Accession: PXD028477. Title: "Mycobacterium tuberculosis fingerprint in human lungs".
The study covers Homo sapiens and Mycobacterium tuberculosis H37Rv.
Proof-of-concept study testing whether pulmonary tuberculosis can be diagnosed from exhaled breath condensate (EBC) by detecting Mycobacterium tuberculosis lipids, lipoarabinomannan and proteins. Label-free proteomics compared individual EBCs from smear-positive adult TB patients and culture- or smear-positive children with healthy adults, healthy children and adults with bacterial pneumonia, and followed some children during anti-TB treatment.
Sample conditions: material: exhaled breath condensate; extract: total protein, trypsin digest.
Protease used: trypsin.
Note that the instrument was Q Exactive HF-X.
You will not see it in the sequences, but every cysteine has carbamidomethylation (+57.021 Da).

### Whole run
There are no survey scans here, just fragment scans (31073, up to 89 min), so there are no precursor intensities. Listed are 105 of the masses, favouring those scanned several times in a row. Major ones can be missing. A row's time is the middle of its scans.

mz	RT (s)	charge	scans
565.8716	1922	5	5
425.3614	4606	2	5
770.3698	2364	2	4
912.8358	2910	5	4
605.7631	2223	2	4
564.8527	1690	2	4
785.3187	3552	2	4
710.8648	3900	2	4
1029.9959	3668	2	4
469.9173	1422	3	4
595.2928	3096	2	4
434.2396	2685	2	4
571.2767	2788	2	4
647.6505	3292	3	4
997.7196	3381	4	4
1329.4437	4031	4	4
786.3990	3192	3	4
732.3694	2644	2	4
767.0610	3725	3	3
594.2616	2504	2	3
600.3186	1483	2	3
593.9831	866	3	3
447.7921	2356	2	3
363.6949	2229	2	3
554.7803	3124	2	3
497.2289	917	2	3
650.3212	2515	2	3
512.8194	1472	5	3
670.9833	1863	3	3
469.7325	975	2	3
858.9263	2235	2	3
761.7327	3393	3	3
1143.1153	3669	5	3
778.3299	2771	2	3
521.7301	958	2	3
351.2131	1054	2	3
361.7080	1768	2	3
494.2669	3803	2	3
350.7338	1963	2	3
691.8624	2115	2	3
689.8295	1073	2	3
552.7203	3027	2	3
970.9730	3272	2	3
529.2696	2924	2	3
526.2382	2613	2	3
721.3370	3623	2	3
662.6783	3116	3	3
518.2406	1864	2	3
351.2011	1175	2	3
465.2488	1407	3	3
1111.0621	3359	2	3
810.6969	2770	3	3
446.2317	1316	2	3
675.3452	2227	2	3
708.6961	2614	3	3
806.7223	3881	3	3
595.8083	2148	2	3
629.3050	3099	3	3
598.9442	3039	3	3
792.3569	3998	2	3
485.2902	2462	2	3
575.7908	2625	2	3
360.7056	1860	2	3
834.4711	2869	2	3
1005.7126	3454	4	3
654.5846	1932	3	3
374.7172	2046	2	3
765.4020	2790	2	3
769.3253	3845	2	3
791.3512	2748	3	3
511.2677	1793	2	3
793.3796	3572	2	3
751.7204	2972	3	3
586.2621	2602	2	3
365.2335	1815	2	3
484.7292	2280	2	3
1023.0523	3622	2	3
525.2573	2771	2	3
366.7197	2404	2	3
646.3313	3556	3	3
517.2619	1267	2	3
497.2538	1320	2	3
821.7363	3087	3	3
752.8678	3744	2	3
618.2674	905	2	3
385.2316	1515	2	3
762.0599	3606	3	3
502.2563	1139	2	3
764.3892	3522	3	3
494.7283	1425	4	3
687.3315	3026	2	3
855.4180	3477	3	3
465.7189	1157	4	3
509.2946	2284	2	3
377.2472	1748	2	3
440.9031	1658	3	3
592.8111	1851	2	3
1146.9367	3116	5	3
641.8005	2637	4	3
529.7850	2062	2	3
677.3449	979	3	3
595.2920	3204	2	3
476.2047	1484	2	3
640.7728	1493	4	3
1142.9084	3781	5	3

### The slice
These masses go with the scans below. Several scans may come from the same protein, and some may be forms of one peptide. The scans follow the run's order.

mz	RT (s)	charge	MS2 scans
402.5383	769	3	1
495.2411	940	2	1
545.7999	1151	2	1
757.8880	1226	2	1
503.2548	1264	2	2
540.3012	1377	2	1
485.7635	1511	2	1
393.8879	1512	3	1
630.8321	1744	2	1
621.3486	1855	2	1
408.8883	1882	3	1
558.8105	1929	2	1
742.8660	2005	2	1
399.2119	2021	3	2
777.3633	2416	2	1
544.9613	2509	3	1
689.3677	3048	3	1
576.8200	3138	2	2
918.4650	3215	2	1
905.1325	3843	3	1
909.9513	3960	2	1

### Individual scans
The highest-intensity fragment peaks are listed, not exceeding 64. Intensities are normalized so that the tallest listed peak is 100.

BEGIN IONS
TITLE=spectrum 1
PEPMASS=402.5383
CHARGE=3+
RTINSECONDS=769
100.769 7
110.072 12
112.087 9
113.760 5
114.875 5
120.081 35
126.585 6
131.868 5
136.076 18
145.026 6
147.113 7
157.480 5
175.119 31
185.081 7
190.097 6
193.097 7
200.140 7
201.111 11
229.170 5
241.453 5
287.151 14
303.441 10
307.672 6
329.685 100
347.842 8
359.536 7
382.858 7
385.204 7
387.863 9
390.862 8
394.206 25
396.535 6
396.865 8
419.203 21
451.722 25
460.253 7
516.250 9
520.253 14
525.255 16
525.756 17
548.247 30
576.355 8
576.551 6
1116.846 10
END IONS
Labelled peaks: 112.087 -> imm(R-NH3), 120.081 -> imm(F), 175.119 -> y_1, 201.111 -> y_3²⁺, 287.151 -> b_2-NH3, 329.685 -> y_5²⁺, 385.204 -> y_6-H2O²⁺, 394.206 -> y_6²⁺, 396.535 -> parent-H2O³⁺, 396.865 -> parent-NH3³⁺, 419.203 -> b_3, 516.250 -> b_8²⁺, 520.253 -> a_4, 548.247 -> b_4
Top candidate: FRDETRPER
Conf.: firm
From: Uncharacterized protein Rv1265 (Rv1265, P9WM49, Mycobacterium tuberculosis)

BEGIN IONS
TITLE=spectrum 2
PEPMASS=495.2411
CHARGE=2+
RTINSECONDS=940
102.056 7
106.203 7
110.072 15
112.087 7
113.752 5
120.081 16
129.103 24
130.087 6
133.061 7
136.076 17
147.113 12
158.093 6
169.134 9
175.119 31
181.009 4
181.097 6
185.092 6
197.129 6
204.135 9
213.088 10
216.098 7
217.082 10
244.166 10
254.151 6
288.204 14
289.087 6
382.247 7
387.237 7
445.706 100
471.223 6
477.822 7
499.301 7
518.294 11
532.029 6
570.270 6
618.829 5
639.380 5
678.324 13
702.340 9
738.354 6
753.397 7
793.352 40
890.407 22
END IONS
Labelled peaks: 129.103 -> y_1-H2O, 130.087 -> y_1-NH3, 147.113 -> y_1, 169.134 -> a_2, 185.092 -> int. PD-CO, 197.129 -> b_2, 204.135 -> y_2, 213.088 -> int. PD, 445.706 -> y_8²⁺, 518.294 -> y_5, 678.324 -> y_6, 793.352 -> y_7, 890.407 -> y_8
Top candidate: VPDCINSGK
Conf.: firm
From: Possible conserved membrane or secreted protein (Rv2969c, O33272, Mycobacterium tuberculosis)

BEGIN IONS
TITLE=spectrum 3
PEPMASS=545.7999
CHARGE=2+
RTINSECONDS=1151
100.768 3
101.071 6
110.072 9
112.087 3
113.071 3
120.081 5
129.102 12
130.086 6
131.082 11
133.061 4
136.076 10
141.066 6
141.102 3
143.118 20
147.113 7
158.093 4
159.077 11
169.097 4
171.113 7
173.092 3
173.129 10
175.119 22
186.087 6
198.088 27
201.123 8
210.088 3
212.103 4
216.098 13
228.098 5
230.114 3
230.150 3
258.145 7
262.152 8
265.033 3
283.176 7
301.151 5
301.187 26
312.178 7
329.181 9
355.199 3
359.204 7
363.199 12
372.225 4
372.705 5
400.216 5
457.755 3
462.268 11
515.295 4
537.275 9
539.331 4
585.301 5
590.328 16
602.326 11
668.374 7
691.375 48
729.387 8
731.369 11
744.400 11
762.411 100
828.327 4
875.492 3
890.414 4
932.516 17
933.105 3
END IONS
Labelled peaks: 101.071 -> imm(Q), 112.087 -> imm(R-NH3), 131.082 -> a_2, 141.066 -> b_2-H2O, 143.118 -> int. GI-CO, 158.093 -> y_1-NH3, 159.077 -> b_2, 171.113 -> int. GI, 173.092 -> int. AT, 173.129 -> int. VT-CO, 175.119 -> y_1, 198.088 -> b_3-H2O, 201.123 -> int. VT, 212.103 -> int. TQ-H2O, 216.098 -> b_3, 230.114 -> int. TQ, 258.145 -> int. SGI, 262.152 -> y_2, 301.151 -> int. ATQ, 301.187 -> a_4, 329.181 -> b_4, 363.199 -> y_3, 372.225 -> a_5, 372.705 -> y_7-H2O²⁺, 400.216 -> b_5, 457.755 -> y_9-H2O²⁺, 462.268 -> y_4, 590.328 -> y_5, 691.375 -> y_6, 744.400 -> y_7-H2O, 762.411 -> y_7, 875.492 -> y_8, 932.516 -> y_9
Top candidate: ASGIATQVTSR
Conf.: good
From: CRISPR-associated endoribonuclease Cas6 (cas6, P9WPJ1, Mycobacterium tuberculosis)

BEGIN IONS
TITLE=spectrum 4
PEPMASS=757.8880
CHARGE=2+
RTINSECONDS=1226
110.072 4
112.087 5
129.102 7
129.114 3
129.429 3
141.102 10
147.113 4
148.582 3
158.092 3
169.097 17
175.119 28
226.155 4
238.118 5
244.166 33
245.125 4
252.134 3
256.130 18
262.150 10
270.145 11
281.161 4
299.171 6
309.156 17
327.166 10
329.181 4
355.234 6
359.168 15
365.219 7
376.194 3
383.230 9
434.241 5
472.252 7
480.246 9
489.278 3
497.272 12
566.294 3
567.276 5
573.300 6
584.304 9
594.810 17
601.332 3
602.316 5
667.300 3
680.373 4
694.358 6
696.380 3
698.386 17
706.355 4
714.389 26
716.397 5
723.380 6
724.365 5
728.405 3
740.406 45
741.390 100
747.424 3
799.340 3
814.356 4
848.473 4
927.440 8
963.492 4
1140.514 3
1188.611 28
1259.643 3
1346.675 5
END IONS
Labelled peaks: 129.102 -> y_1-H2O, 141.102 -> a_2, 147.113 -> y_1, 169.097 -> b_2, 226.155 -> y_2-H2O, 238.118 -> b_3-H2O, 244.166 -> y_2, 256.130 -> b_3, 299.171 -> a_4, 309.156 -> b_4-H2O, 327.166 -> b_4, 594.810 -> y_11²⁺, 667.300 -> b_7, 747.424 -> y_7, 848.473 -> y_8, 963.492 -> y_9, 1140.514 -> b_12-H2O, 1188.611 -> y_11, 1259.643 -> y_12, 1346.675 -> y_13
Top candidate: PASAPQDTTTSTIPK
Conf.: firm
From: RNA polymerase sigma factor SigA (sigA, P9WGI1, Mycobacterium tuberculosis)

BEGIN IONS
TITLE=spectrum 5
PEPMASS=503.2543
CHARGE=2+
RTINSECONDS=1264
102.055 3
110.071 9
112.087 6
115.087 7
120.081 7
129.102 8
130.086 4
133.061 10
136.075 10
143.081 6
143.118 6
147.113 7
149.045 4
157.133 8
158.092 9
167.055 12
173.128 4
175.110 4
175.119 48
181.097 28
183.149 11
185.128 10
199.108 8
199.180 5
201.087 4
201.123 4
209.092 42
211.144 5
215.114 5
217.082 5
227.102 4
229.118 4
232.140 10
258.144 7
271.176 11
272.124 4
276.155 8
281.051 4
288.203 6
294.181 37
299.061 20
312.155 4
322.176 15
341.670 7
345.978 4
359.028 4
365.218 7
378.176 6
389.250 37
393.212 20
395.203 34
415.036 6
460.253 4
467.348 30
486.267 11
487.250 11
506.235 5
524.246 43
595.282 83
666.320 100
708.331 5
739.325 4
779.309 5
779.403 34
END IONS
Labelled peaks: 102.055 -> a_1, 112.087 -> imm(R-NH3), 115.087 -> int. AA-CO, 136.075 -> imm(Y), 143.081 -> int. AA, 157.133 -> int. IA-CO, 158.092 -> y_1-NH3, 175.119 -> y_1, 183.149 -> int. PI-CO, 185.128 -> int. IA, 199.108 -> a_2, 201.087 -> int. AE, 209.092 -> b_2-H2O, 211.144 -> int. PI, 215.114 -> y_2-NH3, 227.102 -> b_2, 232.140 -> y_2, 272.124 -> int. AAE, 322.176 -> b_3-H2O, 378.176 -> y_3-NH3, 393.212 -> b_4-H2O, 395.203 -> y_3, 506.235 -> y_4-H2O, 524.246 -> y_4, 595.282 -> y_5, 666.320 -> y_6, 779.403 -> y_7
Top candidate: EPIAAEYGR
Conf.: firm
From: Alanine dehydrogenase (ald, P9WQB1, Mycobacterium tuberculosis)

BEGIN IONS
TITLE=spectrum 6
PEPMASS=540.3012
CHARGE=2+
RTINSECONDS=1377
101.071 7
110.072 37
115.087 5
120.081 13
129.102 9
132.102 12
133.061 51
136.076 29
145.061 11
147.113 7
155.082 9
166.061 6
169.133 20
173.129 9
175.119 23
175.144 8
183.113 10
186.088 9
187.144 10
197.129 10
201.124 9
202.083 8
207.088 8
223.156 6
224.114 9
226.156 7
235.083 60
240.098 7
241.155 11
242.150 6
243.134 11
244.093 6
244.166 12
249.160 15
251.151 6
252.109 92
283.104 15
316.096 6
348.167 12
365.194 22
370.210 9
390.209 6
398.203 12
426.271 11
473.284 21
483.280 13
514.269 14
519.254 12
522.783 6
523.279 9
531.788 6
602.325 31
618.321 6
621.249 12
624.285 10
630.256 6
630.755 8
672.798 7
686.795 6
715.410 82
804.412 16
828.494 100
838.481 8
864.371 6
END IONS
Labelled peaks: 110.072 -> imm(H), 175.119 -> y_1, 186.088 -> int. AN, 223.156 -> int. HL-CO, 224.114 -> a_2, 235.083 -> b_2-NH3, 243.134 -> int. LE, 251.151 -> int. HL, 252.109 -> b_2, 348.167 -> b_3-NH3, 365.194 -> b_3, 473.284 -> y_4, 483.280 -> y_8²⁺, 531.788 -> parent-NH3²⁺, 602.325 -> y_5, 715.410 -> y_6, 828.494 -> y_7
Top candidate: NHLLEANLR
Conf.: firm
From: RNA polymerase sigma factor SigA (sigA, P9WGI1, Mycobacterium tuberculosis)

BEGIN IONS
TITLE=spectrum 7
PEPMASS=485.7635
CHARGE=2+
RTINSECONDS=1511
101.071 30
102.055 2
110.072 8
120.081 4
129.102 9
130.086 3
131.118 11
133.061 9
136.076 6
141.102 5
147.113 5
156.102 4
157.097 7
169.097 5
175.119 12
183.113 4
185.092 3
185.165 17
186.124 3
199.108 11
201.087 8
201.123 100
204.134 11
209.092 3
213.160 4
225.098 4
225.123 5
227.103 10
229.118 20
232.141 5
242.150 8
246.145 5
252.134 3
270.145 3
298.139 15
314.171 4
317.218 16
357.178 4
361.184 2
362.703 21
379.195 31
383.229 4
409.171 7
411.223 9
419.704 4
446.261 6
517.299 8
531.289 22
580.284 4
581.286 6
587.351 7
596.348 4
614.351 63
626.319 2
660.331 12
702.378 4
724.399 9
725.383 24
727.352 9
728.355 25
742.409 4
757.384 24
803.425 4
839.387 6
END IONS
Labelled peaks: 101.071 -> imm(Q), 102.055 -> imm(E), 129.102 -> y_1-H2O, 130.086 -> y_1-NH3, 141.102 -> int. PA-CO, 147.113 -> y_1, 169.097 -> int. PA, 186.124 -> y_2-H2O, 201.087 -> int. AE, 201.123 -> a_2, 204.134 -> y_2, 229.118 -> b_2, 242.150 -> int. IQ, 298.139 -> int. PAE, 314.171 -> int. AEL, 317.218 -> y_3, 357.178 -> b_3, 362.703 -> y_7-H2O²⁺, 411.223 -> int. PAEL, 446.261 -> y_4, 517.299 -> y_5, 614.351 -> y_6, 724.399 -> y_7-H2O, 725.383 -> y_7-NH3, 742.409 -> y_7
Top candidate: DIQPAELGK
Conf.: firm
From: Possible conserved membrane or secreted protein (Rv2969c, O33272, Mycobacterium tuberculosis)

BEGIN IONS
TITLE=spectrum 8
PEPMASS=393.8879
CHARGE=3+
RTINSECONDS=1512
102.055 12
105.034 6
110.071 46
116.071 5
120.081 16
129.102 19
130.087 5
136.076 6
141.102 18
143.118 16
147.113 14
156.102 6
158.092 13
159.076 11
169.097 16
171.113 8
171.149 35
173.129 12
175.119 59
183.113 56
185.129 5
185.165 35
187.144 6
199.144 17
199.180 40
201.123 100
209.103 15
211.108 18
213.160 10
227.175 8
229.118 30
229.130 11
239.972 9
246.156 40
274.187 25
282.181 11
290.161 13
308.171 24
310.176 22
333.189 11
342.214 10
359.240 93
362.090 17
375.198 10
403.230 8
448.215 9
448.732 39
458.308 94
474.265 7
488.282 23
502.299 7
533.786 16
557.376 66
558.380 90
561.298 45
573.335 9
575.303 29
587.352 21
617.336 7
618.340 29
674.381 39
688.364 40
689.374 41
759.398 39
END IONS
Labelled peaks: 102.055 -> imm(E), 110.071 -> imm(H), 143.118 -> a_2, 158.092 -> y_1-NH3, 171.113 -> b_2, 175.119 -> y_1, 274.187 -> y_2, 403.230 -> y_3, 448.732 -> y_8²⁺, 502.299 -> y_4, 533.786 -> y_10²⁺, 688.364 -> y_6, 759.398 -> y_7
Top candidate: IGIHAGEVEVR
Conf.: firm
From: Bifunctional lipase/adenylate cyclase LipJ (lipJ, O07732, Mycobacterium tuberculosis)

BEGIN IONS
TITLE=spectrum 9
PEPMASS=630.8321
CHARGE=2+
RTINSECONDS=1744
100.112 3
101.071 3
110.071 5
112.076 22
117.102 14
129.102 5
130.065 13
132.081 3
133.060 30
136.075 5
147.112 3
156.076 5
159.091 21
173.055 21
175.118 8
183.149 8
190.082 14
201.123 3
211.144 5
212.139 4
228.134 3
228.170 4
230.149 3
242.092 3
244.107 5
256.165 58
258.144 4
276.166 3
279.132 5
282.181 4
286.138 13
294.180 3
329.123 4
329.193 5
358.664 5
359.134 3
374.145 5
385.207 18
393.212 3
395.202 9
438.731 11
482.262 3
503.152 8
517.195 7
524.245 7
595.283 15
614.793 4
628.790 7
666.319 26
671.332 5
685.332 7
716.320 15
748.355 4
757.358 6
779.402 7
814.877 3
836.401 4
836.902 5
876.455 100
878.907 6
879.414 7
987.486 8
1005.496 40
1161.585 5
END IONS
Against scan 5, this peptide measures about 255.16 Da heavier. Shared peaks include scan 5's y_1, y_3, y_4, y_5, y_6 and y_7. Moved by the same mass: that scan's b_2 to 482.262 (b_4 here).
Labelled peaks: 136.075 -> imm(Y), 175.118 -> y_1, 183.149 -> int. PI-CO, 211.144 -> int. PI, 228.170 -> a_2, 256.165 -> b_2, 258.144 -> int. K[Formyl]E-CO, 282.181 -> int. PIA, 286.138 -> int. K[Formyl]E, 385.207 -> b_3, 395.202 -> y_3, 438.731 -> y_8²⁺, 482.262 -> b_4, 524.245 -> y_4, 595.283 -> y_5, 666.319 -> y_6, 779.402 -> y_7, 876.455 -> y_8, 987.486 -> y_9-H2O, 1005.496 -> y_9, 1161.585 -> y_10
Top candidate: VK[Formyl]EPIAAEYGR
Conf.: good
From: Alanine dehydrogenase (ald, P9WQB1, Mycobacterium tuberculosis)

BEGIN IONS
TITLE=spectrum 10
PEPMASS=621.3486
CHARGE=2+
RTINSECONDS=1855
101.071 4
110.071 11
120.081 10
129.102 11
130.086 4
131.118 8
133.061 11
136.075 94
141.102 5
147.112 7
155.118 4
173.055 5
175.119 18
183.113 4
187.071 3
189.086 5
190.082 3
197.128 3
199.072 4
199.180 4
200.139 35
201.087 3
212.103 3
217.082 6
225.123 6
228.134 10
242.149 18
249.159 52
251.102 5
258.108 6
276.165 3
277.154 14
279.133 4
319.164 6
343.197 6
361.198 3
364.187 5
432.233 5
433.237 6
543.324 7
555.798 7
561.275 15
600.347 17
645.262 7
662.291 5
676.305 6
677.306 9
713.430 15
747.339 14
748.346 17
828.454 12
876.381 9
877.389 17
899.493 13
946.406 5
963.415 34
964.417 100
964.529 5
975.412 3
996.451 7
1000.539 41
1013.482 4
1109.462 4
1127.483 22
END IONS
Labelled peaks: 101.071 -> imm(Q), 175.119 -> y_1, 225.123 -> b_2-NH3, 242.149 -> b_2, 276.165 -> y_2, 343.197 -> b_3, 543.324 -> y_5, 555.798 -> y_11-H2O²⁺, 600.347 -> y_6, 713.430 -> y_7, 828.454 -> y_8, 899.493 -> y_9, 1000.539 -> y_10
Top candidate: IQTADLGPVATR
Conf.: firm
From: Possible bifunctional enzyme: 2-hydroxyhepta-2,4-diene-1,7-dioate isomerase (HHDD isomerase) + cyclase/dehydrase (Rv0939, O86346, Mycobacterium tuberculosis)
Probable co-eluting peptide: IYSEADEAWR, 2+, precursor 620.29. Ions: 277.154 -> b_2, 361.198 -> y_2, 364.187 -> b_3, 432.233 -> y_3, 561.275 -> y_4, 676.305 -> y_5, 747.339 -> y_6, 876.381 -> y_7, 963.415 -> y_8

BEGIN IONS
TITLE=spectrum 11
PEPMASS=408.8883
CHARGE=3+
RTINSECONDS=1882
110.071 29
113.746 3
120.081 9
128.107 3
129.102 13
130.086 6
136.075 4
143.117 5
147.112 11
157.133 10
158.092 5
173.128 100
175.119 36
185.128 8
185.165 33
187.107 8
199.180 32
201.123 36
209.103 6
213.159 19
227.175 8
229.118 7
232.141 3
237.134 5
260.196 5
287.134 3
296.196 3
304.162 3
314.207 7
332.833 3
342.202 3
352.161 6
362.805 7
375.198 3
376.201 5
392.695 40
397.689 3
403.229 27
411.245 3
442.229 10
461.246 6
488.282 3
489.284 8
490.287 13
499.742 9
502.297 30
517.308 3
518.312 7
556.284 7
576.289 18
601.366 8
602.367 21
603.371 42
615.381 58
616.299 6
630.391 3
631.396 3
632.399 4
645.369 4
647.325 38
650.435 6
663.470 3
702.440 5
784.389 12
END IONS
Labelled peaks: 110.071 -> imm(H), 158.092 -> y_1-NH3, 175.119 -> y_1, 199.180 -> a_2, 227.175 -> b_2, 287.134 -> int. ANT, 314.207 -> a_3, 342.202 -> b_3, 352.161 -> int. DVH, 392.695 -> y_6²⁺, 442.229 -> y_7²⁺, 499.742 -> y_8²⁺, 556.284 -> y_9²⁺, 576.289 -> y_4, 647.325 -> y_5, 784.389 -> y_6
Top candidate: LLDVHANTWR
Conf.: firm
From: Protein translocase subunit SecA 2 (secA2, P9WGP3, Mycobacterium tuberculosis)

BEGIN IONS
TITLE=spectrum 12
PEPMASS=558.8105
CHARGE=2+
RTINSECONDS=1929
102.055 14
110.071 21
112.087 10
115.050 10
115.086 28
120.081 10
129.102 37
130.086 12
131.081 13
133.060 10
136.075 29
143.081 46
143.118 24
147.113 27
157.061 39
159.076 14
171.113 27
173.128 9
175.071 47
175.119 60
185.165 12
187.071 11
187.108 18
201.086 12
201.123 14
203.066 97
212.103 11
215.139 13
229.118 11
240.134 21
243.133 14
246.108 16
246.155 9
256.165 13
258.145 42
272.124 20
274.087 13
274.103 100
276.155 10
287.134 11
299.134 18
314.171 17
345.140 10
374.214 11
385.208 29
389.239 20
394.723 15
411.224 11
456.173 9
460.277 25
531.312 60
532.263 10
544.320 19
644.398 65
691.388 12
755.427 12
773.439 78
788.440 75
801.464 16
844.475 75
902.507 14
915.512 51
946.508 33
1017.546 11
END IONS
Labelled peaks: 112.087 -> imm(R-NH3), 120.081 -> imm(F), 143.118 -> a_2, 171.113 -> b_2, 175.119 -> y_1, 240.134 -> b_3-H2O, 246.155 -> y_2, 258.145 -> b_3, 374.214 -> y_4, 394.723 -> y_8²⁺, 544.320 -> y_6, 691.388 -> y_7, 788.440 -> y_8, 946.508 -> y_10, 1017.546 -> y_11
Top candidate: VASAPFAVGAAR
Conf.: firm
From: CRISPR-associated endoribonuclease Cas6 (cas6, P9WPJ1, Mycobacterium tuberculosis)
Probable co-eluting peptide: SDAAEIAALEK, 2+, precursor 559.29. Ions: 147.113 -> y_1, 203.066 -> b_2, 274.103 -> b_3, 276.155 -> y_2, 345.140 -> b_4, 389.239 -> y_3, 460.277 -> y_4, 531.312 -> y_5, 644.398 -> y_6, 773.439 -> y_7, 844.475 -> y_8, 915.512 -> y_9

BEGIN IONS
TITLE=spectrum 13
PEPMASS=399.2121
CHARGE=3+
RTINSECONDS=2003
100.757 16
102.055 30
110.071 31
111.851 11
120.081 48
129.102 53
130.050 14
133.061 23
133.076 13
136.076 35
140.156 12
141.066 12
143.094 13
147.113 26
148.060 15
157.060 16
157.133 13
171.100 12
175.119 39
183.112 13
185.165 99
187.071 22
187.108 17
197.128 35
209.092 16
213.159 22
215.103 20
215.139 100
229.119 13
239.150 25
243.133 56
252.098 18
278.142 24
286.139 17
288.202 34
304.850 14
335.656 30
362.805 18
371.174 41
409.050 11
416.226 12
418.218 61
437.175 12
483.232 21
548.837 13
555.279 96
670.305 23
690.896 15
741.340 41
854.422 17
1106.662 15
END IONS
Labelled peaks: 102.055 -> imm(E), 110.071 -> imm(H), 175.119 -> y_1, 185.165 -> a_2, 213.159 -> b_2, 278.142 -> y_4²⁺, 335.656 -> y_5²⁺, 371.174 -> y_6²⁺, 418.218 -> y_3, 483.232 -> y_8-H2O²⁺, 555.279 -> y_4, 670.305 -> y_5, 741.340 -> y_6, 854.422 -> y_7
Top candidate: VLELADHGWR
Conf.: firm
From: Alanine dehydrogenase (ald, P9WQB1, Mycobacterium tuberculosis)

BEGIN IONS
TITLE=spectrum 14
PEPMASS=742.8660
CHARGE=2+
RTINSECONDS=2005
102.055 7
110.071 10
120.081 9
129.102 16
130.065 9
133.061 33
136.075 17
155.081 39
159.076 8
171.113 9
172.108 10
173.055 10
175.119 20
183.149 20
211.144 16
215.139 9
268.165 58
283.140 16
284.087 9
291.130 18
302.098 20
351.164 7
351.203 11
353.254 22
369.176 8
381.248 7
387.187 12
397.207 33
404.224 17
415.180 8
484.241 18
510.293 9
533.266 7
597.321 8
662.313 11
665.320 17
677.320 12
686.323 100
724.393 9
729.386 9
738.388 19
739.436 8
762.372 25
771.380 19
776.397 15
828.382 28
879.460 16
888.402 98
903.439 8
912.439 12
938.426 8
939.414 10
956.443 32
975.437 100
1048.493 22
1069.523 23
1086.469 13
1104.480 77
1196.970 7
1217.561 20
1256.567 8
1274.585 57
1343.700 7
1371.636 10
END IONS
Labelled peaks: 102.055 -> imm(E), 155.081 -> int. PG, 159.076 -> int. SA, 171.113 -> int. GL, 175.119 -> y_1, 183.149 -> a_2, 211.144 -> b_2, 268.165 -> b_3, 353.254 -> a_4, 381.248 -> b_4, 387.187 -> int. GLES, 397.207 -> int. PGLE, 404.224 -> y_4, 484.241 -> int. PGLES, 510.293 -> b_5, 533.266 -> y_5, 597.321 -> b_6, 662.313 -> y_6, 677.320 -> y_13-H2O²⁺, 686.323 -> y_13²⁺, 888.402 -> y_8, 975.437 -> y_9, 1086.469 -> y_10-H2O, 1104.480 -> y_10, 1217.561 -> y_11, 1256.567 -> y_12-H2O, 1274.585 -> y_12, 1371.636 -> y_13
Top candidate: LPGLESPEEESAAR
Conf.: firm
From: Uncharacterized protein Rv1265 (Rv1265, P9WM49, Mycobacterium tuberculosis)

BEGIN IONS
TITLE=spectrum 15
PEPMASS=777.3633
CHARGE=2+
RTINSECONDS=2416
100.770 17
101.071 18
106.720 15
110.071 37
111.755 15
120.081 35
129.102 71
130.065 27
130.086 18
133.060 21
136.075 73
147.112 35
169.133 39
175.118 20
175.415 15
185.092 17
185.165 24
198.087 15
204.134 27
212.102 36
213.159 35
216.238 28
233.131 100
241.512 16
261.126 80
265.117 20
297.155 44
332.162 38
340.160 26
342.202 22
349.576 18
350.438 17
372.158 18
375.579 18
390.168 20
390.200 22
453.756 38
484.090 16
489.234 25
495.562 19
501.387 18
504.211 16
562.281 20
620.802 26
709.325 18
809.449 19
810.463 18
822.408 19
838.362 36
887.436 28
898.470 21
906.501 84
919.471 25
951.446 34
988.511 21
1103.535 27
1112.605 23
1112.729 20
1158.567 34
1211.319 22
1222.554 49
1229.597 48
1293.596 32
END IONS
Labelled peaks: 129.102 -> y_1-H2O, 130.086 -> y_1-NH3, 147.112 -> y_1, 204.134 -> y_2, 233.131 -> a_2, 261.126 -> b_2, 332.162 -> b_3, 372.158 -> int. IEM[Oxidation]-H2O, 390.168 -> int. IEM[Oxidation], 390.200 -> y_4, 489.234 -> int. VIEM[Oxidation], 504.211 -> b_5, 562.281 -> y_6, 709.325 -> y_7, 838.362 -> y_8, 951.446 -> y_9, 1158.567 -> y_12-CH4SO, 1222.554 -> y_12, 1229.597 -> y_13-CH4SO, 1293.596 -> y_13
Top candidate: M[Oxidation]LAGDVIEM[Oxidation]ATGEGK
Conf.: firm
From: Protein translocase subunit SecA 2 (secA2, P9WGP3, Mycobacterium tuberculosis)
Probable co-eluting peptide: VLELM[Oxidation]PAQVSPNQPPETVHVK, 3+, precursor 777.08. Ions: 213.159 -> b_2, 342.202 -> b_3, 809.449 -> y_7, 898.470 -> b_8, 906.501 -> y_8

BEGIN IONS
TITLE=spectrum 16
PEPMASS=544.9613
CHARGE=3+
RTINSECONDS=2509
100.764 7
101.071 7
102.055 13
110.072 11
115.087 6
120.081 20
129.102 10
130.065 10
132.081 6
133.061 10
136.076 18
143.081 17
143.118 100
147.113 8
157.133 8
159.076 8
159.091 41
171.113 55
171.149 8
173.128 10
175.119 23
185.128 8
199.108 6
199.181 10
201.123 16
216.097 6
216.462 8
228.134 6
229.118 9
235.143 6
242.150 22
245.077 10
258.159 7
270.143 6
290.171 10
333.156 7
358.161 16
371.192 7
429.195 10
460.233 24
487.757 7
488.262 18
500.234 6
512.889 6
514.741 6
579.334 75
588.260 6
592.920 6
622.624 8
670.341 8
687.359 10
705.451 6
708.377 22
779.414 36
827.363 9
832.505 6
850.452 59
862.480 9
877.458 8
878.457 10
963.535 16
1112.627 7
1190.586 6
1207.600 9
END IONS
Labelled peaks: 102.055 -> imm(E), 110.072 -> imm(H), 115.087 -> int. AA-CO, 143.081 -> int. AA, 143.118 -> a_2, 157.133 -> int. AL-CO, 171.113 -> b_2, 175.119 -> y_1, 185.128 -> int. AL, 201.123 -> int. LD-CO, 229.118 -> int. LD, 242.150 -> b_3, 245.077 -> int. DE, 290.171 -> y_5²⁺, 358.161 -> int. LDE, 371.192 -> int. AALD, 429.195 -> int. ALDE, 488.262 -> y_14³⁺, 579.334 -> y_5, 670.341 -> b_7, 687.359 -> y_13-H2O²⁺, 708.377 -> y_6, 779.414 -> y_7, 850.452 -> y_8, 963.535 -> y_9, 1207.600 -> y_11
Top candidate: AVAALDEIAAEPGHLR
Conf.: firm
From: Probable transcriptional regulatory protein (Rv1773c, O06806, Mycobacterium tuberculosis)

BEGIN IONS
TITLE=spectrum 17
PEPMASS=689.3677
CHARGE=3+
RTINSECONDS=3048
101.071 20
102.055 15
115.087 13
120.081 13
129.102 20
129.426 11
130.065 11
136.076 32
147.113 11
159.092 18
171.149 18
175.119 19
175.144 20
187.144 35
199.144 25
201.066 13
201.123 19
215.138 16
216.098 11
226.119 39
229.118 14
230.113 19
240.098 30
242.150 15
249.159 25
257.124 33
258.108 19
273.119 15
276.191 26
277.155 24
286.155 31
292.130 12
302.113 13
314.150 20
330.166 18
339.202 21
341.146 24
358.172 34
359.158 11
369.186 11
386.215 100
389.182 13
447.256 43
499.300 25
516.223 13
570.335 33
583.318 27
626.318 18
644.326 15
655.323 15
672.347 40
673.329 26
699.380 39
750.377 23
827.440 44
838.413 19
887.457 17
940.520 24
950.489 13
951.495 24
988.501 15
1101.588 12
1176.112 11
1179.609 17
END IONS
Labelled peaks: nothing assigned
Top candidate: no confident match

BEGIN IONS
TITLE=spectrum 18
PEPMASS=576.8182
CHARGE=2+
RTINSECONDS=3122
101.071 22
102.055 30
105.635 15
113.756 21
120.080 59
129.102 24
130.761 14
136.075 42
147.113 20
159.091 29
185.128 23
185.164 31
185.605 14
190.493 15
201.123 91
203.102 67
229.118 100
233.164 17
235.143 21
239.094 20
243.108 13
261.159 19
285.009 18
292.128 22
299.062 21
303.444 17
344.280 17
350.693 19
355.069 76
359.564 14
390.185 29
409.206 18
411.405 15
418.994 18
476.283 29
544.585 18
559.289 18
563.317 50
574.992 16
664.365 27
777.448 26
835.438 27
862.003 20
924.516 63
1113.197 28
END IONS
Labelled peaks: 102.055 -> imm(E), 120.080 -> imm(F), 129.102 -> y_1-H2O, 147.113 -> y_1, 201.123 -> a_2, 229.118 -> b_2, 563.317 -> y_5, 664.365 -> y_6, 777.448 -> y_7, 924.516 -> y_8
Top candidate: VEFLTPTAFK
Conf.: firm
From: CRISPR-associated endoribonuclease Cas6 (cas6, P9WPJ1, Mycobacterium tuberculosis)

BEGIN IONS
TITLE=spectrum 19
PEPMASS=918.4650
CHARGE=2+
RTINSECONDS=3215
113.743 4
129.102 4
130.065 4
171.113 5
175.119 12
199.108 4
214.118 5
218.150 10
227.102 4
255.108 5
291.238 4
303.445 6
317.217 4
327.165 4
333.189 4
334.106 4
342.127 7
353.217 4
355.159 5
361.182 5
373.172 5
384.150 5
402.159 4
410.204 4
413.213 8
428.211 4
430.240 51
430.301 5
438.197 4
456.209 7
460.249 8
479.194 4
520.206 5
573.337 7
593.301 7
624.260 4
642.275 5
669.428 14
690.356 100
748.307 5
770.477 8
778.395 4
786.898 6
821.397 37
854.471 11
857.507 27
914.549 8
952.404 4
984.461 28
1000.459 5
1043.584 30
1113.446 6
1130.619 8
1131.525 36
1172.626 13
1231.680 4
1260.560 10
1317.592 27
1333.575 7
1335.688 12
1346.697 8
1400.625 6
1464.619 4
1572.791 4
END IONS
Labelled peaks: 129.102 -> y_1-H2O, 214.118 -> b_2, 218.150 -> y_2, 317.217 -> y_3, 353.217 -> int. PAAL, 355.159 -> b_4-NH3, 402.159 -> int. NGTE, 430.301 -> y_4, 479.194 -> int. YEW, 669.428 -> y_7, 770.477 -> y_8, 857.507 -> y_9, 1043.584 -> y_10, 1172.626 -> y_11, 1335.688 -> y_12
Top candidate: VNGTEYEWSTPAALVAK
Conf.: firm
From: Possible conserved membrane or secreted protein (Rv2969c, O33272, Mycobacterium tuberculosis)
Probable co-eluting peptide: LGSDM[Oxidation]GEFYMPYPGTR, 2+, precursor 918.90. Ions: 171.113 -> b_2, 175.119 -> y_1, 333.189 -> y_3, 373.172 -> b_4, 430.240 -> y_4, 520.206 -> b_5, 593.301 -> y_5, 690.356 -> y_6, 821.397 -> y_7, 984.461 -> y_8, 1131.525 -> y_9, 1260.560 -> y_10, 1317.592 -> y_11, 1464.619 -> y_12

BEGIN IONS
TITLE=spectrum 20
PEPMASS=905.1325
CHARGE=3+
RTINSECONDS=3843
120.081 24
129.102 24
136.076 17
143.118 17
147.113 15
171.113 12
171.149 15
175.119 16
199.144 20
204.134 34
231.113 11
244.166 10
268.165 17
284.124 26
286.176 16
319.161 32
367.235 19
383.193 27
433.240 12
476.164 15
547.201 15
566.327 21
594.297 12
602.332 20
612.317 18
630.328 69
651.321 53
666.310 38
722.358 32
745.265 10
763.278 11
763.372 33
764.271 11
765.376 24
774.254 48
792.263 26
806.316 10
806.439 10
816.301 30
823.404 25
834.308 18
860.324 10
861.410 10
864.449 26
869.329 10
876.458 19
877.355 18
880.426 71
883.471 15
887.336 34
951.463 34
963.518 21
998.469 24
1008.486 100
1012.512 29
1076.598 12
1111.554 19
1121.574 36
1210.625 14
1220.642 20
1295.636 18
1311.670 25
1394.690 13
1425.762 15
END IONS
Labelled peaks: 129.102 -> a_2, 136.076 -> imm(Y), 175.119 -> y_1, 284.124 -> int. PAD, 383.193 -> int. PGVE, 566.327 -> b_7-CH4SO, 594.297 -> y_5, 602.332 -> a_7, 612.317 -> b_7-H2O, 630.328 -> b_7, 651.321 -> y_6, 722.358 -> y_7, 823.404 -> y_8, 880.426 -> y_9, 883.471 -> b_10, 951.463 -> y_10, 1008.486 -> y_11, 1012.512 -> b_11, 1121.574 -> y_12, 1220.642 -> y_13, 1295.636 -> b_14, 1394.690 -> b_15
Top candidate: GVLM[Oxidation]GGVPGVEPADVVVIGAGTAGYNAAR
Conf.: good
From: Alanine dehydrogenase (ald, P9WQB1, Mycobacterium tuberculosis)

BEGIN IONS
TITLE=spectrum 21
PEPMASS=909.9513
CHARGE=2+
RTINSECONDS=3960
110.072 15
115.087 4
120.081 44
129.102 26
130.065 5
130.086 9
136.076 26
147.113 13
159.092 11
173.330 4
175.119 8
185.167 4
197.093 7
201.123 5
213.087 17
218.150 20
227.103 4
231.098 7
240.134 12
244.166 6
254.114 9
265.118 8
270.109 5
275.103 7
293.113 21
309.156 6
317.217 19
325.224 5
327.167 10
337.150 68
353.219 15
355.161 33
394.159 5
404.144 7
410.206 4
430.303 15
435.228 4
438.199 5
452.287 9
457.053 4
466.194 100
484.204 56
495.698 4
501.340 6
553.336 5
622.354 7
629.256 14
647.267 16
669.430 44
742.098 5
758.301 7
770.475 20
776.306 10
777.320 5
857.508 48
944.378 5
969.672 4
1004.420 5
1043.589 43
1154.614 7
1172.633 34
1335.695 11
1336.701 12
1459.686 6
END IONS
Relative to scan 19, the neutral mass is about 17.03 Da lighter. The peaks in common include scan 19's y_3, y_4, y_7, y_8, y_9, y_10, y_11 and y_12. Moved by the same mass: scan 19's b_2 to 197.093.
Labelled peaks: 129.102 -> y_1-H2O, 130.086 -> y_1-NH3, 136.076 -> imm(Y), 147.113 -> y_1, 159.092 -> imm(W), 197.093 -> b_2, 201.123 -> y_2-NH3, 213.087 -> int. TE-H2O, 218.150 -> y_2, 231.098 -> int. TE, 240.134 -> int. PAA, 254.114 -> b_3, 265.118 -> int. EY-CO, 275.103 -> int. EY-H2O, 293.113 -> int. EY, 317.217 -> y_3, 327.167 -> a_4, 337.150 -> b_4-H2O, 353.219 -> int. PAAL, 355.161 -> b_4, 394.159 -> int. TEY, 430.303 -> y_4, 452.287 -> int. PAALV, 466.194 -> b_5-H2O, 484.204 -> b_5, 501.340 -> y_5, 629.256 -> b_6-H2O, 647.267 -> b_6, 669.430 -> y_7, 758.301 -> b_7-H2O, 770.475 -> y_8, 776.306 -> b_7, 857.508 -> y_9, 944.378 -> b_8-H2O, 1043.589 -> y_10, 1154.614 -> y_11-H2O, 1172.633 -> y_11, 1335.695 -> y_12, 1336.701 -> y_12 13C
Top candidate: VN[Ammonia-loss]GTEYEWSTPAALVAK
Conf.: fair
From: Possible conserved membrane or secreted protein (Rv2969c, O33272, Mycobacterium tuberculosis), if the peptide is right

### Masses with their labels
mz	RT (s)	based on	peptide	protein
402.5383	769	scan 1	FRDETRPER	Rv1265
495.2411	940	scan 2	VPDCINSGK	Possible conserved membrane or secreted protein (O33272)
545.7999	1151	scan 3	ASGIATQVTSR	cas6
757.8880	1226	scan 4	PASAPQDTTTSTIPK	sigA
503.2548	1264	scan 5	EPIAAEYGR	ald
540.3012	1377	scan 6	NHLLEANLR	sigA
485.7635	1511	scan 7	DIQPAELGK	Possible conserved membrane or secreted protein (O33272)
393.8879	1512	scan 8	IGIHAGEVEVR	lipJ
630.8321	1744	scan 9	VK[Formyl]EPIAAEYGR	ald
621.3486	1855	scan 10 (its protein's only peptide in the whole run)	IQTADLGPVATR	Possible bifunctional enzyme: 2-hydroxyhepta-2,4-diene-1,7-dioate isomerase (HHDD isomerase) + cyclase/dehydrase (O86346) (rests on one peptide)
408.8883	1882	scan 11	LLDVHANTWR	secA2
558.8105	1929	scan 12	VASAPFAVGAAR	cas6
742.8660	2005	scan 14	LPGLESPEEESAAR	Rv1265
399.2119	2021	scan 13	VLELADHGWR	ald
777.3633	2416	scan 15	M[Oxidation]LAGDVIEM[Oxidation]ATGEGK	secA2
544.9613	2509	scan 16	AVAALDEIAAEPGHLR	Probable transcriptional regulatory protein (O06806)
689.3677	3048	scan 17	unlabelled	-
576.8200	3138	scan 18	VEFLTPTAFK	cas6
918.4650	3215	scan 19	VNGTEYEWSTPAALVAK	Possible conserved membrane or secreted protein (O33272)
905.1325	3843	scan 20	GVLM[Oxidation]GGVPGVEPADVVVIGAGTAGYNAAR	ald
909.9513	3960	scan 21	VN[Ammonia-loss]GTEYEWSTPAALVAK (uncertain)	Possible conserved membrane or secreted protein (O33272), if the peptide is right

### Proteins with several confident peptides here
- Scans 1 and 14: 2 peptides of Uncharacterized protein Rv1265 (Rv1265, P9WM49, Mycobacterium tuberculosis). These scans cover residues 97-110 and 118-126 of its 226 residues.
- Scans 2, 7 and 19: 3 peptides of Possible conserved membrane or secreted protein (Rv2969c, O33272, Mycobacterium tuberculosis). These scans cover residues 160-168, 189-197 and 219-235 of its 255 residues. Scan 21 may belong here too.
- Scans 3, 12 and 18: 3 peptides of CRISPR-associated endoribonuclease Cas6 (cas6, P9WPJ1, Mycobacterium tuberculosis). These scans cover residues 149-159, 184-193 and 243-254 of its 314 residues.
- Scans 4 and 6: 2 peptides of RNA polymerase sigma factor SigA (sigA, P9WGI1, Mycobacterium tuberculosis). These scans cover residues 60-74 and 293-301 of its 528 residues.
- Scans 5, 9, 13 and 20: 4 peptides of Alanine dehydrogenase (ald, P9WQB1, Mycobacterium tuberculosis). These scans cover residues 74-84, 157-185 and 321-330 of its 371 residues.
- Scans 11 and 15: 2 peptides of Protein translocase subunit SecA 2 (secA2, P9WGP3, Mycobacterium tuberculosis). These scans cover residues 131-145 and 635-644 of its 808 residues.